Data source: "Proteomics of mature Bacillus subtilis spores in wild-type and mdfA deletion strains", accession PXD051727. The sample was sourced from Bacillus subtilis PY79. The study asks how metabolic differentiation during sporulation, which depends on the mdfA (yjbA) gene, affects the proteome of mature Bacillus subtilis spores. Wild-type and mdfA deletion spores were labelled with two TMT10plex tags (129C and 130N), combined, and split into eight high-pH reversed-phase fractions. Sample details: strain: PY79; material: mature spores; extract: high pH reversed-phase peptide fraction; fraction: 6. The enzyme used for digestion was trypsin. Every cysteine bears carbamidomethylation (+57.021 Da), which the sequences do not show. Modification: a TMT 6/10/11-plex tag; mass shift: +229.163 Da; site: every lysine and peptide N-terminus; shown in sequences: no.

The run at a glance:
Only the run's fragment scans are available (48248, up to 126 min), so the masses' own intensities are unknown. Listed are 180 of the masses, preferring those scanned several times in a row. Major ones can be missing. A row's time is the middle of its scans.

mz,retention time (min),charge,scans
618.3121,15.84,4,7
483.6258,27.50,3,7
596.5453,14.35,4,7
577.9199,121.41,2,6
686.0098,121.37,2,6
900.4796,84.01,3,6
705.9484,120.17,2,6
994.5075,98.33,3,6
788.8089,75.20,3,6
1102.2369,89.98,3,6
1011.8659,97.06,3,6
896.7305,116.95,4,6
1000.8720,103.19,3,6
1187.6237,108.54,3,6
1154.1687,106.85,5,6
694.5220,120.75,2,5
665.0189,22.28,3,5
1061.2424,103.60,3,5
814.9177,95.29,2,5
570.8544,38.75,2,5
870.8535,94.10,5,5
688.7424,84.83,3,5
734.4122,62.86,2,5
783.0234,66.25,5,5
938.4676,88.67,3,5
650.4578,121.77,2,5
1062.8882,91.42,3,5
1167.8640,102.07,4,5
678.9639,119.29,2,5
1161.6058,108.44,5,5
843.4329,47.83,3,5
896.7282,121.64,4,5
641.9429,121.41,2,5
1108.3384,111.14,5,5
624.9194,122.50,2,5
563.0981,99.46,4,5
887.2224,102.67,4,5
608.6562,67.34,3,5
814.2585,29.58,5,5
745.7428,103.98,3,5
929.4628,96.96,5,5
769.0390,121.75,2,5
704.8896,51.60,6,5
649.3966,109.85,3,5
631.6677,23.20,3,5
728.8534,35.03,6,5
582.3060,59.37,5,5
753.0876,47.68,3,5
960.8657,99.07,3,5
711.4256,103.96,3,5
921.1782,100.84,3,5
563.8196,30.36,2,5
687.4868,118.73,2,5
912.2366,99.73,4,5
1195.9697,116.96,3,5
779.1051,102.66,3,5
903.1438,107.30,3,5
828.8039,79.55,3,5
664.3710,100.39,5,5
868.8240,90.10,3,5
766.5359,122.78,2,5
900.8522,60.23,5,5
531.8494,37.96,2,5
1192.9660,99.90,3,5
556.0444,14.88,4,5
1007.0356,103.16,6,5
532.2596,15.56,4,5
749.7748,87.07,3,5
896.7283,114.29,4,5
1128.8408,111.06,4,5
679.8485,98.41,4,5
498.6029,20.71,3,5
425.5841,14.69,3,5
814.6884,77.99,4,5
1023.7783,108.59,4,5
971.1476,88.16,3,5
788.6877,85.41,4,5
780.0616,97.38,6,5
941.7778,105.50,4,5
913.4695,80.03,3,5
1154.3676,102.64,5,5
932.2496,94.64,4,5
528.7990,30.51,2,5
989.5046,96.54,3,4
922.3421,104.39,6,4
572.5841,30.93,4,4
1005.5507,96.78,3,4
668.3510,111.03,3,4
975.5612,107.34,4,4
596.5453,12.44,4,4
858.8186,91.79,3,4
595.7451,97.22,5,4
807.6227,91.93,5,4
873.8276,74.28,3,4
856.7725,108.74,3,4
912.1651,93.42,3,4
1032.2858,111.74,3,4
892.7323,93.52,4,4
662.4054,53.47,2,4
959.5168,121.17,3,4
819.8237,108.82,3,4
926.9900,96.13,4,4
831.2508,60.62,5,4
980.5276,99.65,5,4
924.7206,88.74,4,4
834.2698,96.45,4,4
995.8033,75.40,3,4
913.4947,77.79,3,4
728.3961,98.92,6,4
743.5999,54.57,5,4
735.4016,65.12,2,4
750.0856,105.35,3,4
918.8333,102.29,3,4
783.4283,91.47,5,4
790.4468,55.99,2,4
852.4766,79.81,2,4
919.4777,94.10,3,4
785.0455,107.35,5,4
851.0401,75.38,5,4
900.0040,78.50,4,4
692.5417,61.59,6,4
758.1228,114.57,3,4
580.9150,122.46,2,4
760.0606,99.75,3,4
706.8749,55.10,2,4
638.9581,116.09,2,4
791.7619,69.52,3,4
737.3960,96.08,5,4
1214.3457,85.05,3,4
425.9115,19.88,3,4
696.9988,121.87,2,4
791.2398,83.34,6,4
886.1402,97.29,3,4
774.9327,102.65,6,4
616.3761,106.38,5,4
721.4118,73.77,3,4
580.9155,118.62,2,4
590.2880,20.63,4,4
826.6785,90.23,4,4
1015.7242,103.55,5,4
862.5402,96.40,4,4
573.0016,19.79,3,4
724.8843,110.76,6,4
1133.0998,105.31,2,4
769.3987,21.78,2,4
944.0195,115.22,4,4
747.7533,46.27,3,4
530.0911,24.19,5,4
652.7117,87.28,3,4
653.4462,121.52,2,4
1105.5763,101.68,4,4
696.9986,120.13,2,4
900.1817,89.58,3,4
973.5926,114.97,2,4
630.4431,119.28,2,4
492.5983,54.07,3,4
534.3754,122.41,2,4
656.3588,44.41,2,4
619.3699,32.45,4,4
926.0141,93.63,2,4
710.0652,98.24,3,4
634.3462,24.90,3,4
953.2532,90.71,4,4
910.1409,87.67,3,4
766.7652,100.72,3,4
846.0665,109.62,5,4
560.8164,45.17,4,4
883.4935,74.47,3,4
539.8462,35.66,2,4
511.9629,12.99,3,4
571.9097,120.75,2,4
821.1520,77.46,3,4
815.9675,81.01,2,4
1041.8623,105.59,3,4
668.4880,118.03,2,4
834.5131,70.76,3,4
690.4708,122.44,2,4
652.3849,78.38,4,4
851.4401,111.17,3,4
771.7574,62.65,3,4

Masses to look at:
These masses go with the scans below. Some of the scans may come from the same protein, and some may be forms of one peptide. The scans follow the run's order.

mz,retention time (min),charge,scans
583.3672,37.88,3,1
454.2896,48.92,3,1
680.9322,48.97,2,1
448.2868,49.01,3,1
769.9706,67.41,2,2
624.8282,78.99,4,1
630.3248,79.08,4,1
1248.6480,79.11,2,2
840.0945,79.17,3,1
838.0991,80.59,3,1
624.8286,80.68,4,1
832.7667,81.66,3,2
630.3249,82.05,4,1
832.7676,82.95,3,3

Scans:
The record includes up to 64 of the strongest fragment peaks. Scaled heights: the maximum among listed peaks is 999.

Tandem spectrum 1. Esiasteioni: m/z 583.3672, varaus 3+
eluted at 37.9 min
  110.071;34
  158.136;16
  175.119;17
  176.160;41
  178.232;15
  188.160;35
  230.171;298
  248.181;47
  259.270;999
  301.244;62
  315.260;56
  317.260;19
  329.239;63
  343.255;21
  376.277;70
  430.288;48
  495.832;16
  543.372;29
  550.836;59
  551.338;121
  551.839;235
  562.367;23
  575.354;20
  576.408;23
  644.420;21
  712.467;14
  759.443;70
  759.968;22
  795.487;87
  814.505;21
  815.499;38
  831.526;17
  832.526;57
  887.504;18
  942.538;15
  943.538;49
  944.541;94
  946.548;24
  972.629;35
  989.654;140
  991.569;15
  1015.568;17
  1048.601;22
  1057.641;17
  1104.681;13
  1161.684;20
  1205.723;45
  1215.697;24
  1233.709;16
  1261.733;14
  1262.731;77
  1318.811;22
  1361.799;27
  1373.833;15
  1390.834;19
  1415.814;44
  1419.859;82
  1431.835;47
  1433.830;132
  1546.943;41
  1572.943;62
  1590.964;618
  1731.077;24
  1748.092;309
Top hit: VTLTDQQKK
Reliability: 99%
From: Uncharacterized protein YckD (yckD, P42402)
Peak annotations: 230.171 is whole tag; 301.244 is a1; 329.239 is b1; 376.277 is y1; 430.288 is b2; 543.372 is b3; 644.420 is b4; 759.443 is b5; 887.504 is b6; 972.629 is y4-NH3; 989.654 is y4; 1015.568 is b7; 1104.681 is y5; 1205.723 is y6; 1318.811 is y7; 1419.859 is y8; 1748.092 is parent

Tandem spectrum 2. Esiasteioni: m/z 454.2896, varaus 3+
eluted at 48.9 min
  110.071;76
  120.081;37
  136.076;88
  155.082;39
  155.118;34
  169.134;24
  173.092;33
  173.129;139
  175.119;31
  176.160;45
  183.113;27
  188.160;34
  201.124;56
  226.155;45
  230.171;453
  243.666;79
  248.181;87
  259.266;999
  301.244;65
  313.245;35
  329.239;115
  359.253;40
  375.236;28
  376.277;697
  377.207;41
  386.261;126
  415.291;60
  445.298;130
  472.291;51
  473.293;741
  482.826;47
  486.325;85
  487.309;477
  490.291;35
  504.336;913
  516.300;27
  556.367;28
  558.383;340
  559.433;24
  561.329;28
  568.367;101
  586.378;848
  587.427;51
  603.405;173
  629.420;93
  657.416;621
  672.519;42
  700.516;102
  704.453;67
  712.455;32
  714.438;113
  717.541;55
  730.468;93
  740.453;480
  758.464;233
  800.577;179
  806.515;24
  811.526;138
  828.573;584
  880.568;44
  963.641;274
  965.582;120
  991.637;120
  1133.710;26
Top hit: VGSLATVQK
Reliability: 99%
From: General stress protein 26 (ydaG, P80238)
Peak annotations: 155.082 is int AT-H2O; 173.092 is int AT; 173.129 is int SL-CO; 183.113 is int SL-H2O; 201.124 is int SL; 230.171 is whole tag; 301.244 is a1; 329.239 is b1; 359.253 is y1-NH3; 376.277 is y1; 386.261 is b2; 445.298 is a3; 473.293 is b3; 486.325 is y2-H2O; 487.309 is y2-NH3; 504.336 is y2; 558.383 is a4; 568.367 is b4-H2O; 586.378 is b4; 603.405 is y3; 629.420 is a5; 657.416 is b5; 704.453 is y4; 730.468 is a6; 740.453 is b6-H2O; 758.464 is b6

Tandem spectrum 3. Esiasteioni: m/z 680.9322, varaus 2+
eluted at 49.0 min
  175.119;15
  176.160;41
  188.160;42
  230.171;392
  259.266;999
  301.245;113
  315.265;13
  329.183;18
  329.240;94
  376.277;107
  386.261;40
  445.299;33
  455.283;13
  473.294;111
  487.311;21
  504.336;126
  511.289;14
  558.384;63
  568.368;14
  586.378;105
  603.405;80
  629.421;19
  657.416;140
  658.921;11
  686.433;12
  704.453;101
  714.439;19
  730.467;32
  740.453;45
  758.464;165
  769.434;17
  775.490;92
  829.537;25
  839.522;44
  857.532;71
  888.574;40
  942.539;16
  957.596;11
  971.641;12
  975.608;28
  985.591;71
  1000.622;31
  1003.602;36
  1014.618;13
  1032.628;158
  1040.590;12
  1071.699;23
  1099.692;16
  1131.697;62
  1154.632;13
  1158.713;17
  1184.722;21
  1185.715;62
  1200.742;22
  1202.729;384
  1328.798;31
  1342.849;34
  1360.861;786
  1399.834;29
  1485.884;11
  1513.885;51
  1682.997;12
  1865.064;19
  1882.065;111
Same neutral mass as scan 2, in a different charge state and at about the same time. The peaks in common include that scan's b3, b4, b5, b6, y1, y2, y3 and y4.
Top hit: VGSLATVQK
Reliability: 99%
From: General stress protein 26 (ydaG, P80238)
Peak annotations: 230.171 is whole tag; 301.245 is a1; 329.183 is int TVQ; 329.240 is b1; 376.277 is y1; 386.261 is b2; 445.299 is a3; 455.283 is b3-H2O; 473.294 is b3; 487.311 is y2-NH3; 504.336 is y2; 558.384 is a4; 568.368 is b4-H2O; 586.378 is b4; 603.405 is y3; 629.421 is a5; 657.416 is b5; 704.453 is y4; 730.467 is a6; 740.453 is b6-H2O; 758.464 is b6; 775.490 is y5; 829.537 is a7; 839.522 is b7-H2O; 857.532 is b7; 888.574 is y6; 957.596 is y7-H2O; 975.608 is y7; 985.591 is b8; 1014.618 is y8-H2O; 1032.628 is y8; 1360.861 is parent
Another precursor seems to contribute: EGLKNVTAGANPVGVR/3 at m/z 680.74, with 175.119 is y1; 769.434 is y8; 1000.622 is b5; 1040.590 is y11; 1099.692 is b6; 1154.632 is y12; 1200.742 is b7; 1328.798 is b9; 1399.834 is b10; 1513.885 is b11

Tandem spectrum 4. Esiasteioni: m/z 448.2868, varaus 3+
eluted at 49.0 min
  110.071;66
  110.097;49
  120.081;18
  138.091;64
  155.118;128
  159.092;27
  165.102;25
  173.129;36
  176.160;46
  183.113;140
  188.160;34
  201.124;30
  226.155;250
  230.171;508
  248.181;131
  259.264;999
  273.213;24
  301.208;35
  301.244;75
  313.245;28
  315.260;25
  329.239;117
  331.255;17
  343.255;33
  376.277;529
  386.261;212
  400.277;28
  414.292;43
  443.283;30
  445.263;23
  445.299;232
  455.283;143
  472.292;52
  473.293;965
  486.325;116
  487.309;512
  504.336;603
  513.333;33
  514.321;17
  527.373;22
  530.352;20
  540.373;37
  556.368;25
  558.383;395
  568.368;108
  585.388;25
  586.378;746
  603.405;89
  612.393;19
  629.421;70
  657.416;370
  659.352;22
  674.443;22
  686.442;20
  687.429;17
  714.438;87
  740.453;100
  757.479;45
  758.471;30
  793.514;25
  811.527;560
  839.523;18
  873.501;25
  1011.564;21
Compared with scan 2, this peptide measures about 18.01 Da lighter. Shared peaks include scan 2's b1, b2, b3, b4, b5, y1, y2 and y3. Shifted by that mass: scan 2's b6 to 740.453, y4 to 686.442.
Top hit: VGSLAT[-18.0106]VQK
Reliability: 90%
From: General stress protein 26 (ydaG, P80238)
Peak annotations: 155.118 is int T[-18.0106]V-CO; 165.102 is int T[-18.0106]V-H2O; 173.129 is int SL-CO; 183.113 is int T[-18.0106]V; 201.124 is int SL; 230.171 is whole tag; 301.244 is a1; 329.239 is b1; 376.277 is y1; 386.261 is b2; 445.299 is a3; 455.283 is b3-H2O; 473.293 is b3; 486.325 is y2-H2O; 487.309 is y2-NH3; 504.336 is y2; 558.383 is a4; 568.368 is b4-H2O; 586.378 is b4; 603.405 is y3; 629.421 is a5; 657.416 is b5; 686.442 is y4; 740.453 is b6; 757.479 is y5; 811.527 is a7; 839.523 is b7

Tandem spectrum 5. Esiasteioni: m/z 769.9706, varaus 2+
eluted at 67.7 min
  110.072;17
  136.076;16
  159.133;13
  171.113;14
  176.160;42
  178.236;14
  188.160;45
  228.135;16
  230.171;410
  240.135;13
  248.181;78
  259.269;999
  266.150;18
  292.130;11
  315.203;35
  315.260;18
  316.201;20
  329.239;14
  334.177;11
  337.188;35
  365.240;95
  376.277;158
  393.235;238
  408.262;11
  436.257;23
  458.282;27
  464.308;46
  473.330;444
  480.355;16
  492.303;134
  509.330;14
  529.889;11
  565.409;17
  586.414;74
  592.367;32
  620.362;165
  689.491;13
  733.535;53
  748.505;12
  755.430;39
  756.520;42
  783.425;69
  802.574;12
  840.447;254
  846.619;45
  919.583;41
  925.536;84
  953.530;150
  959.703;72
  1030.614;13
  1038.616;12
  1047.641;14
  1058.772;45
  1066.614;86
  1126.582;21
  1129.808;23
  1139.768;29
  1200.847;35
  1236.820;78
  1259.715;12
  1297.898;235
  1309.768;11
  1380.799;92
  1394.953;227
Top hit: YVQYGILPK
Reliability: 99%
From: Uncharacterized protein YckD (yckD, P42402)
Peak annotations: 136.076 is imm(Y); 171.113 is int GI; 228.135 is int VQ; 230.171 is whole tag; 292.130 is int QY; 334.177 is int YGI; 365.240 is a1; 376.277 is y1; 393.235 is b1; 464.308 is a2; 473.330 is y2; 492.303 is b2; 586.414 is y3; 592.367 is a3; 620.362 is b3; 755.430 is a4; 756.520 is y5; 783.425 is b4; 840.447 is b5; 919.583 is y6; 925.536 is a6; 953.530 is b6; 1030.614 is y7-NH3; 1038.616 is a7; 1047.641 is y7; 1066.614 is b7

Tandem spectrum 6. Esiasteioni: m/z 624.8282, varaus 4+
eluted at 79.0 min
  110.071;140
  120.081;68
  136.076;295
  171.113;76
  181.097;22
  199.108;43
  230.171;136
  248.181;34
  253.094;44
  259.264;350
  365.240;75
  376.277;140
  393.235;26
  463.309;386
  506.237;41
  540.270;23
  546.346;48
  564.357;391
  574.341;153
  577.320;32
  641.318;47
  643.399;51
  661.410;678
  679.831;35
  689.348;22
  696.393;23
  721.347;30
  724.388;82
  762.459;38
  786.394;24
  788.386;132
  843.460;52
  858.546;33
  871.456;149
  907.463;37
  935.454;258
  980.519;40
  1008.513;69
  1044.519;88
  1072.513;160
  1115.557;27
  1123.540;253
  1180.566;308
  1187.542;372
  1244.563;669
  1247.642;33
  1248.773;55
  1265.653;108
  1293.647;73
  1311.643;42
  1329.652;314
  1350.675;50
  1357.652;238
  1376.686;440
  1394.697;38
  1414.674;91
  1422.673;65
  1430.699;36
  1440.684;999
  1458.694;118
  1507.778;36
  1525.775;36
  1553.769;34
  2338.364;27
Top hit: YM[+15.9949]TFFHDGLTIYTPTSK
Reliability: 99%
From: General stress protein 26 (ydaG, P80238)
Peak annotations: 110.071 is imm(H); 120.081 is imm(F); 136.076 is imm(Y); 171.113 is int GL; 181.097 is int TP-H2O; 199.108 is int TP; 230.171 is whole tag; 253.094 is int HD; 365.240 is a1; 376.277 is y1; 393.235 is b1; 463.309 is y2; 540.270 is b2; 546.346 is y3-H2O; 564.357 is y3; 577.320 is b3-CH4SO; 641.318 is b3; 643.399 is y4-H2O; 661.410 is y4; 724.388 is b4-CH4SO; 762.459 is y5; 786.394 is b11 2+; 788.386 is b4; 871.456 is b5-CH4SO; 907.463 is a5; 935.454 is b5; 1008.513 is b6-CH4SO; 1044.519 is a6; 1072.513 is b6; 1123.540 is b7-CH4SO; 1180.566 is b8-CH4SO; 1187.542 is b7; 1244.563 is b8; 1293.647 is b9-CH4SO; 1329.652 is a9; 1357.652 is b9; 1394.697 is b10-CH4SO; 1430.699 is a10; 1440.684 is b10-H2O; 1458.694 is b10; 1507.778 is b11-CH4SO; 1553.769 is b11-H2O

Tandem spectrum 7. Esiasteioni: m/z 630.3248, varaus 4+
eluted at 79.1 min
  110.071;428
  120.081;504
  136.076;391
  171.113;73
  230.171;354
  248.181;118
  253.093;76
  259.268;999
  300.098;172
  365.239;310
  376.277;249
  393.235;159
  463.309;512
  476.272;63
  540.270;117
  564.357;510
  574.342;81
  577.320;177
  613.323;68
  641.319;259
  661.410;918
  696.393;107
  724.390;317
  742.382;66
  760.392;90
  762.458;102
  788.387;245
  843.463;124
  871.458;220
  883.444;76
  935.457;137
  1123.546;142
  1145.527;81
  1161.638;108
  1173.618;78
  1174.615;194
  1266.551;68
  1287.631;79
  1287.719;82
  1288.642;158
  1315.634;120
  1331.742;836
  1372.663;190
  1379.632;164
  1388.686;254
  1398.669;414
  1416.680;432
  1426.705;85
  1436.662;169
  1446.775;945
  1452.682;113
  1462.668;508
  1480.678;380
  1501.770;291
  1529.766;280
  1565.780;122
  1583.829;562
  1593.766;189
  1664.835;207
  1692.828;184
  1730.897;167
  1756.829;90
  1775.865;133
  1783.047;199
Against scan 6, the neutral mass is about 21.99 Da heavier. Recurring here: that scan's b3, b4, b5, y1, y2, y3, y4 and y5. Shifted by that mass: that scan's b8 to 1266.551, b9 to 1379.632, b10 to 1480.678.
Top hit: YM[+15.9949]TFFHDGLTIYTPTSK + a sodium ion in place of a proton (+21.982 Da) (site open)
Reliability: 90%
From: General stress protein 26 (ydaG, P80238)
Peak annotations: 110.071 is imm(H); 120.081 is imm(F); 136.076 is imm(Y); 171.113 is int GL; 230.171 is whole tag; 365.239 is a1; 376.277 is y1; 393.235 is b1; 463.309 is y2; 476.272 is b2-CH4SO; 540.270 is b2; 564.357 is y3; 577.320 is b3-CH4SO; 613.323 is a3; 641.319 is b3; 661.410 is y4; 724.390 is b4-CH4SO; 760.392 is a4; 762.458 is y5; 788.387 is b4; 871.458 is b5-CH4SO; 935.457 is b5; 1145.527 is b7-CH4SO; 1266.551 is b8; 1315.634 is b9-CH4SO; 1379.632 is b9; 1416.680 is b10-CH4SO; 1446.775 is y11; 1452.682 is a10; 1462.668 is b10-H2O; 1480.678 is b10; 1529.766 is b11-CH4SO; 1583.829 is y12; 1593.766 is b11; 1692.828 is b12-CH4SO; 1730.897 is y13; 1756.829 is b12

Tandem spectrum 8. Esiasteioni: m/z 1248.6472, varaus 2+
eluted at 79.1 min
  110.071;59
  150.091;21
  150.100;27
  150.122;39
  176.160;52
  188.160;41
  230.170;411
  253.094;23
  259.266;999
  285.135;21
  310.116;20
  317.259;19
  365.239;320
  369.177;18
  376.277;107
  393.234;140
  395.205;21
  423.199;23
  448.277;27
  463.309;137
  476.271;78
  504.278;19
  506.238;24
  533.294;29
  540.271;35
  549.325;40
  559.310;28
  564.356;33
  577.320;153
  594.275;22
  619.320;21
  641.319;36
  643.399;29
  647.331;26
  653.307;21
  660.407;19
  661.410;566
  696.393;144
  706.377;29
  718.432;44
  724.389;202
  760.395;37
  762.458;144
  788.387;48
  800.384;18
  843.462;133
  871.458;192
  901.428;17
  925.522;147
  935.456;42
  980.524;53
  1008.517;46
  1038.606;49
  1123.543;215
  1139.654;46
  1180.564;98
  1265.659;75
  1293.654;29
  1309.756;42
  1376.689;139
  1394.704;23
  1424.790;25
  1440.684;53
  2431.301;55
Same neutral mass as scan 6, at another charge and at about the same time. The peaks in common include that scan's b3, b4, b5, y1, y2, y3, y4 and y5.
Top hit: YM[+15.9949]TFFHDGLTIYTPTSK
Reliability: 99%
From: General stress protein 26 (ydaG, P80238)
Peak annotations: 110.071 is imm(H); 230.170 is whole tag; 310.116 is int HDG; 365.239 is a1; 376.277 is y1; 393.234 is b1; 423.199 is int HDGL; 463.309 is y2; 476.271 is b2-CH4SO; 540.271 is b2; 564.356 is y3; 577.320 is b3-CH4SO; 641.319 is b3; 643.399 is y4-H2O; 661.410 is y4; 724.389 is b4-CH4SO; 760.395 is a4; 762.458 is y5; 788.387 is b4; 871.458 is b5-CH4SO; 925.522 is y6; 935.456 is b5; 1008.517 is b6-CH4SO; 1038.606 is y7; 1123.543 is b7-CH4SO; 1139.654 is y8; 1180.564 is b8-CH4SO; 1293.654 is b9-CH4SO; 1309.756 is y10; 1394.704 is b10-CH4SO; 1424.790 is y11; 1440.684 is b10-H2O

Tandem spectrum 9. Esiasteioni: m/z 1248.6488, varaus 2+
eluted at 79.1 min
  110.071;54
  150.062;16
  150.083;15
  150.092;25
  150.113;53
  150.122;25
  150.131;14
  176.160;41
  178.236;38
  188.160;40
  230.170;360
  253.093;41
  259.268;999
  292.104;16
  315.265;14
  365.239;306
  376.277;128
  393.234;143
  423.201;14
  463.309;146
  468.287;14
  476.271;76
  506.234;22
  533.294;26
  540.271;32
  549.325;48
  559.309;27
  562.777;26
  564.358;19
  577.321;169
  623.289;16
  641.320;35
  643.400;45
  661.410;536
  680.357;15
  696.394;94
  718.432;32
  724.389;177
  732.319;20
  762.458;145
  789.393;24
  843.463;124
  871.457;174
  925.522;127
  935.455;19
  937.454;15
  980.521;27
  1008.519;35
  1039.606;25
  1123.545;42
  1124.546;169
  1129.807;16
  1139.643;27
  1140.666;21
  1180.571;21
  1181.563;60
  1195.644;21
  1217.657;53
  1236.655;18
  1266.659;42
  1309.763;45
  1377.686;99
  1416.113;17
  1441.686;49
The same neutral mass as scan 6, in a different charge state and at about the same time. Shared peaks include that scan's b2, b3, b5, y1, y2, y3, y4 and y5.
Top hit: YM[+15.9949]TFFHDGLTIYTPTSK
Reliability: 99%
From: General stress protein 26 (ydaG, P80238)
Peak annotations: 110.071 is imm(H); 230.170 is whole tag; 365.239 is a1; 376.277 is y1; 393.234 is b1; 423.201 is int HDGL; 463.309 is y2; 476.271 is b2-CH4SO; 540.271 is b2; 564.358 is y3; 577.321 is b3-CH4SO; 641.320 is b3; 643.400 is y4-H2O; 661.410 is y4; 724.389 is b4-CH4SO; 762.458 is y5; 871.457 is b5-CH4SO; 925.522 is y6; 935.455 is b5; 1008.519 is b6-CH4SO; 1123.545 is b7-CH4SO; 1180.571 is b8-CH4SO; 1309.763 is y10

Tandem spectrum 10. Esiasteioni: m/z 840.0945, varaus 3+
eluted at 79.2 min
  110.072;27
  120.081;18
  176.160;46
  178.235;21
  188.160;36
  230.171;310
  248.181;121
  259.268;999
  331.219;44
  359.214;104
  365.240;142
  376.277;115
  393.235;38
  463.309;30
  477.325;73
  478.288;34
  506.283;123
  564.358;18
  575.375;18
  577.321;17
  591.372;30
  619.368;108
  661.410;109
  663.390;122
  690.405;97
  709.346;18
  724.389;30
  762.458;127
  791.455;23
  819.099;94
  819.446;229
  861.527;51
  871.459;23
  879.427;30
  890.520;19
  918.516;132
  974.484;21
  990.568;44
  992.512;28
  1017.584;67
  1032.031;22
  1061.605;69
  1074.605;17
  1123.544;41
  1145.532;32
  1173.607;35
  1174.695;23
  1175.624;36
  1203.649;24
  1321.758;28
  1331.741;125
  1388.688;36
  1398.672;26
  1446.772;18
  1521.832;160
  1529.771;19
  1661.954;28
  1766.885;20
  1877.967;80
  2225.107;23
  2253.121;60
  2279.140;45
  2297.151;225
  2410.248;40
Top hit: YM[+15.9949]TFFHDGLTIYTPTSK, carrying a sodium ion in place of a proton (+21.982 Da) at an undetermined site
Reliability: 40%
Could also be: anything else - 60%
From: General stress protein 26 (ydaG, P80238), if the peptide is right
Peak annotations: 110.072 is imm(H); 120.081 is imm(F); 230.171 is whole tag; 365.240 is a1; 376.277 is y1; 393.235 is b1; 463.309 is y2; 564.358 is y3; 577.321 is b3-CH4SO; 661.410 is y4; 724.389 is b4-CH4SO; 762.458 is y5; 871.459 is b5-CH4SO; 1145.532 is b7-CH4SO; 1446.772 is y11; 1529.771 is b11-CH4SO; 1877.967 is y14

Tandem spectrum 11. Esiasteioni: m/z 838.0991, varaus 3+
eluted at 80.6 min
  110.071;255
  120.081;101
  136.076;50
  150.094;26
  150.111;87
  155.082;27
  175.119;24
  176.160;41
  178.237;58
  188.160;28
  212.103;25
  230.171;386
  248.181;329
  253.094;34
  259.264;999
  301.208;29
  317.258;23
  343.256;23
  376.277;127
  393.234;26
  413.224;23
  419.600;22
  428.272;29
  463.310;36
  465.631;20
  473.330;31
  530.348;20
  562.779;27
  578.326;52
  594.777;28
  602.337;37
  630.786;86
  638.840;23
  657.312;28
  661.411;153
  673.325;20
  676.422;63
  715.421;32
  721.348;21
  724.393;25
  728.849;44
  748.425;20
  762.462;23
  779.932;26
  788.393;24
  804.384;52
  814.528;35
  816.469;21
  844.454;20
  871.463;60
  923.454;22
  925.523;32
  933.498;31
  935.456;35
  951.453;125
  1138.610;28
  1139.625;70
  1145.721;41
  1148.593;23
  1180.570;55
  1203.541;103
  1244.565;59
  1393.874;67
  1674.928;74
Relative to scan 6, this peptide measures about 15.99 Da heavier. Recurring here: scan 6's b1, y1, y2, y4 and y5. Shifted by that mass: that scan's b3 to 657.312, b4 to 804.384, b5 to 951.453, b7 to 1203.541.
Top hit: YM[+31.9898]TFFHDGLTIYTPTSK
Reliability: 90%
From: General stress protein 26 (ydaG, P80238)
Peak annotations: 110.071 is imm(H); 120.081 is imm(F); 136.076 is imm(Y); 230.171 is whole tag; 376.277 is y1; 393.234 is b1; 463.310 is y2; 630.786 is b8 2+; 657.312 is b3; 661.411 is y4; 728.849 is b10-H2O 2+; 762.462 is y5; 804.384 is b4; 923.454 is a5; 925.523 is y6; 951.453 is b5; 1203.541 is b7

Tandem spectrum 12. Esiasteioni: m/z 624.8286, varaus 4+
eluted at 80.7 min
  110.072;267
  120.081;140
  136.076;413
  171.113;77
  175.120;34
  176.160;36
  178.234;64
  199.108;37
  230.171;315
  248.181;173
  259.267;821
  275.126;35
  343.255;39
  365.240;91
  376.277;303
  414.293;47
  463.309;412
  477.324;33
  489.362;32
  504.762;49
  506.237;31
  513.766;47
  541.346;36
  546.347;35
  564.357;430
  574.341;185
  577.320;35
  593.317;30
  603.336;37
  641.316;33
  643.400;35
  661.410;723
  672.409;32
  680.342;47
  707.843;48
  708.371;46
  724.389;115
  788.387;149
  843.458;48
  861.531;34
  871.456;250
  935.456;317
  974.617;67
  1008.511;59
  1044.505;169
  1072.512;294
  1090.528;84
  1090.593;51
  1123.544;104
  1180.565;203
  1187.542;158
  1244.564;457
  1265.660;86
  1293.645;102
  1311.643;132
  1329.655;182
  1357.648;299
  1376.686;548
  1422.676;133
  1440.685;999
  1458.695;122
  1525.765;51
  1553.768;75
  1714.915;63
Same precursor as scan 6, but 2 min later. Recurring here: scan 6's b7, b8, b9, b10, y1, y2, y3 and y4.
Top hit: YM[+15.9949]TFFHDGLTIYTPTSK
Reliability: 99%
From: General stress protein 26 (ydaG, P80238)
Peak annotations: 110.072 is imm(H); 120.081 is imm(F); 136.076 is imm(Y); 171.113 is int GL; 199.108 is int TP; 230.171 is whole tag; 365.240 is a1; 376.277 is y1; 463.309 is y2; 546.347 is y3-H2O; 564.357 is y3; 577.320 is b3-CH4SO; 641.316 is b3; 643.400 is y4-H2O; 661.410 is y4; 724.389 is b4-CH4SO; 788.387 is b4; 871.456 is b5-CH4SO; 935.456 is b5; 1008.511 is b6-CH4SO; 1072.512 is b6; 1123.544 is b7-CH4SO; 1180.565 is b8-CH4SO; 1187.542 is b7; 1244.564 is b8; 1293.645 is b9-CH4SO; 1329.655 is a9; 1357.648 is b9; 1440.685 is b10-H2O; 1458.695 is b10; 1553.768 is b11-H2O

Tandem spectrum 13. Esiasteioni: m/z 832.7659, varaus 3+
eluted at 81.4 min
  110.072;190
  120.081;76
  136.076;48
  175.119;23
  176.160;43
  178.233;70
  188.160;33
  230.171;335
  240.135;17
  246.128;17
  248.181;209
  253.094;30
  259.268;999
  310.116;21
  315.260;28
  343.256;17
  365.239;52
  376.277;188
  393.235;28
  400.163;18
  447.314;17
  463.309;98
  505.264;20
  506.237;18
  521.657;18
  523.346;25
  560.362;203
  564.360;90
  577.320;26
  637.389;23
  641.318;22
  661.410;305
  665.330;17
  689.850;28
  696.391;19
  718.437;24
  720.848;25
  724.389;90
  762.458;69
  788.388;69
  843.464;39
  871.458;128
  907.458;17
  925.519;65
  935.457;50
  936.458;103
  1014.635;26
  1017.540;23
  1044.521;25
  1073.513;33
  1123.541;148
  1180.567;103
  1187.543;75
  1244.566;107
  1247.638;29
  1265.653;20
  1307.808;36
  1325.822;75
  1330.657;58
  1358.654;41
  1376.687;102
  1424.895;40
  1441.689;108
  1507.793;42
The same neutral mass as scan 8, at another charge, but 2 min later. Shared peaks include scan 8's b4, b5, y1, y2, y3, y4, y5 and y6.
Top hit: YM[+15.9949]TFFHDGLTIYTPTSK
Reliability: 99%
From: General stress protein 26 (ydaG, P80238)
Peak annotations: 110.072 is imm(H); 120.081 is imm(F); 136.076 is imm(Y); 230.171 is whole tag; 310.116 is int HDG; 365.239 is a1; 376.277 is y1; 393.235 is b1; 400.163 is int FHD; 463.309 is y2; 564.360 is y3; 577.320 is b3-CH4SO; 641.318 is b3; 661.410 is y4; 720.848 is b10-H2O 2+; 724.389 is b4-CH4SO; 762.458 is y5; 788.388 is b4; 871.458 is b5-CH4SO; 907.458 is a5; 925.519 is y6; 935.457 is b5; 1123.541 is b7-CH4SO; 1180.567 is b8-CH4SO; 1187.543 is b7; 1244.566 is b8; 1507.793 is b11-CH4SO

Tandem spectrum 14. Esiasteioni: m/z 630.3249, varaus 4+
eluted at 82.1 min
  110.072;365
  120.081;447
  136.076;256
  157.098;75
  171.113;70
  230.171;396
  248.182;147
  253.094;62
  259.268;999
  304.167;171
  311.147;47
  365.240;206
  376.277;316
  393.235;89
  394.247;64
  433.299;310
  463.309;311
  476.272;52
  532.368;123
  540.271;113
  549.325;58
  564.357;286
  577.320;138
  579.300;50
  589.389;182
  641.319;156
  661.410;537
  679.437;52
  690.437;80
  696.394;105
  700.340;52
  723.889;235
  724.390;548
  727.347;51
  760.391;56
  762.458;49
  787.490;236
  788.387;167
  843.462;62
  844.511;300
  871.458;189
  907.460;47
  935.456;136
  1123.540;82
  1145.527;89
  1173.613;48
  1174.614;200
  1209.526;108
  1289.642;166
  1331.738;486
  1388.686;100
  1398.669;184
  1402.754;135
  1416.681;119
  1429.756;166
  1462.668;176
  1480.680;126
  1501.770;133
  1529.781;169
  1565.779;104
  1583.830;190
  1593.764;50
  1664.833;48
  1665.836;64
Same precursor as scan 7, but 3 min later. Shared peaks include scan 7's b10, b11, y1, y2, y3, y4, y5 and y12.
Top hit: YM[+15.9949]TFFHDGLTIYTPTSK plus a sodium ion in place of a proton (+21.982 Da), site not determined
Reliability: 90%
From: General stress protein 26 (ydaG, P80238)
Peak annotations: 110.072 is imm(H); 120.081 is imm(F); 136.076 is imm(Y); 230.171 is whole tag; 365.240 is a1; 376.277 is y1; 393.235 is b1; 463.309 is y2; 476.272 is b2-CH4SO; 540.271 is b2; 564.357 is y3; 577.320 is b3-CH4SO; 641.319 is b3; 661.410 is y4; 723.889 is y11 2+; 724.390 is b4-CH4SO; 760.391 is a4; 762.458 is y5; 788.387 is b4; 871.458 is b5-CH4SO; 907.460 is a5; 935.456 is b5; 1145.527 is b7-CH4SO; 1209.526 is b7; 1416.681 is b10-CH4SO; 1429.756 is y11-NH3; 1462.668 is b10-H2O; 1480.680 is b10; 1565.779 is a11; 1583.830 is y12; 1593.764 is b11

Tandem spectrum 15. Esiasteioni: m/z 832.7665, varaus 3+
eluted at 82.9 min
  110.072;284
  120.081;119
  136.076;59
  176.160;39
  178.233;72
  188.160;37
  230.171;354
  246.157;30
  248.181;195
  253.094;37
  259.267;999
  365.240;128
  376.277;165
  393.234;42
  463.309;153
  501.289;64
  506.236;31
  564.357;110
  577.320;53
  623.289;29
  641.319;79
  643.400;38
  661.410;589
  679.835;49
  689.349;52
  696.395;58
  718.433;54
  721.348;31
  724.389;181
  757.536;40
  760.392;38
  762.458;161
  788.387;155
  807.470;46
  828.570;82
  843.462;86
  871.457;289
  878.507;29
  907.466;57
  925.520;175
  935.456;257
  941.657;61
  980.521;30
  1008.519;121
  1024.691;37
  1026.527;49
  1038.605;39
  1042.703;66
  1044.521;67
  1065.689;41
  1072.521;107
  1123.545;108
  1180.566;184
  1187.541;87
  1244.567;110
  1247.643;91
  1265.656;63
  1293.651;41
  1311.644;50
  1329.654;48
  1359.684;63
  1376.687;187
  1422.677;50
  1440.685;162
The same precursor as scan 13. Shared peaks include scan 13's b7, b8, y1, y2, y3, y4, y5 and y6.
Top hit: YM[+15.9949]TFFHDGLTIYTPTSK
Reliability: 99%
From: General stress protein 26 (ydaG, P80238)
Peak annotations: 110.072 is imm(H); 120.081 is imm(F); 136.076 is imm(Y); 230.171 is whole tag; 253.094 is int HD; 365.240 is a1; 376.277 is y1; 393.234 is b1; 463.309 is y2; 564.357 is y3; 577.320 is b3-CH4SO; 641.319 is b3; 643.400 is y4-H2O; 661.410 is y4; 724.389 is b4-CH4SO; 760.392 is a4; 762.458 is y5; 788.387 is b4; 871.457 is b5-CH4SO; 907.466 is a5; 925.520 is y6; 935.456 is b5; 1008.519 is b6-CH4SO; 1038.605 is y7; 1044.521 is a6; 1072.521 is b6; 1123.545 is b7-CH4SO; 1180.566 is b8-CH4SO; 1187.541 is b7; 1244.567 is b8; 1293.651 is b9-CH4SO; 1440.685 is b10-H2O

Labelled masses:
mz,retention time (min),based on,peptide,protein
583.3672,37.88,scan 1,VTLTDQQKK,yckD
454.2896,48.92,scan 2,VGSLATVQK,ydaG
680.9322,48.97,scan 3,VGSLATVQK,ydaG
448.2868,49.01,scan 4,VGSLAT[-18.0106]VQK,ydaG
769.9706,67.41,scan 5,YVQYGILPK,yckD
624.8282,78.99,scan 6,YM[+15.9949]TFFHDGLTIYTPTSK,ydaG
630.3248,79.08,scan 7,YM[+15.9949]TFFHDGLTIYTPTSK with a sodium ion in place of a proton (+21.982 Da) (unlocalised),ydaG
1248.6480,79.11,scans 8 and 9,YM[+15.9949]TFFHDGLTIYTPTSK,ydaG
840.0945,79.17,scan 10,YM[+15.9949]TFFHDGLTIYTPTSK with a sodium ion in place of a proton (+21.982 Da) (unlocalised) (only a guess),"ydaG, if the peptide is right"
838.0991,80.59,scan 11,YM[+31.9898]TFFHDGLTIYTPTSK,ydaG
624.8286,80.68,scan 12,YM[+15.9949]TFFHDGLTIYTPTSK,ydaG
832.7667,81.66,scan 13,YM[+15.9949]TFFHDGLTIYTPTSK,ydaG
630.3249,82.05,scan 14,"YM[+15.9949]TFFHDGLTIYTPTSK and a sodium ion in place of a proton (+21.982 Da), position not fixed by the fragments",ydaG
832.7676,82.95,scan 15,YM[+15.9949]TFFHDGLTIYTPTSK,ydaG

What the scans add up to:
- Scans 1 and 5: 2 peptides of Uncharacterized protein YckD (yckD, P42402). These scans cover residues 37-45 and 65-73 of its 110 residues.
- Scans 2, 3, 4, 6, 7, 8, 9, 11, 12, 13, 14 and 15: 2 peptides of General stress protein 26 (ydaG, P80238). These scans cover residues 19-27 and 34-50 of its 140 residues. Scan 10 may belong here too.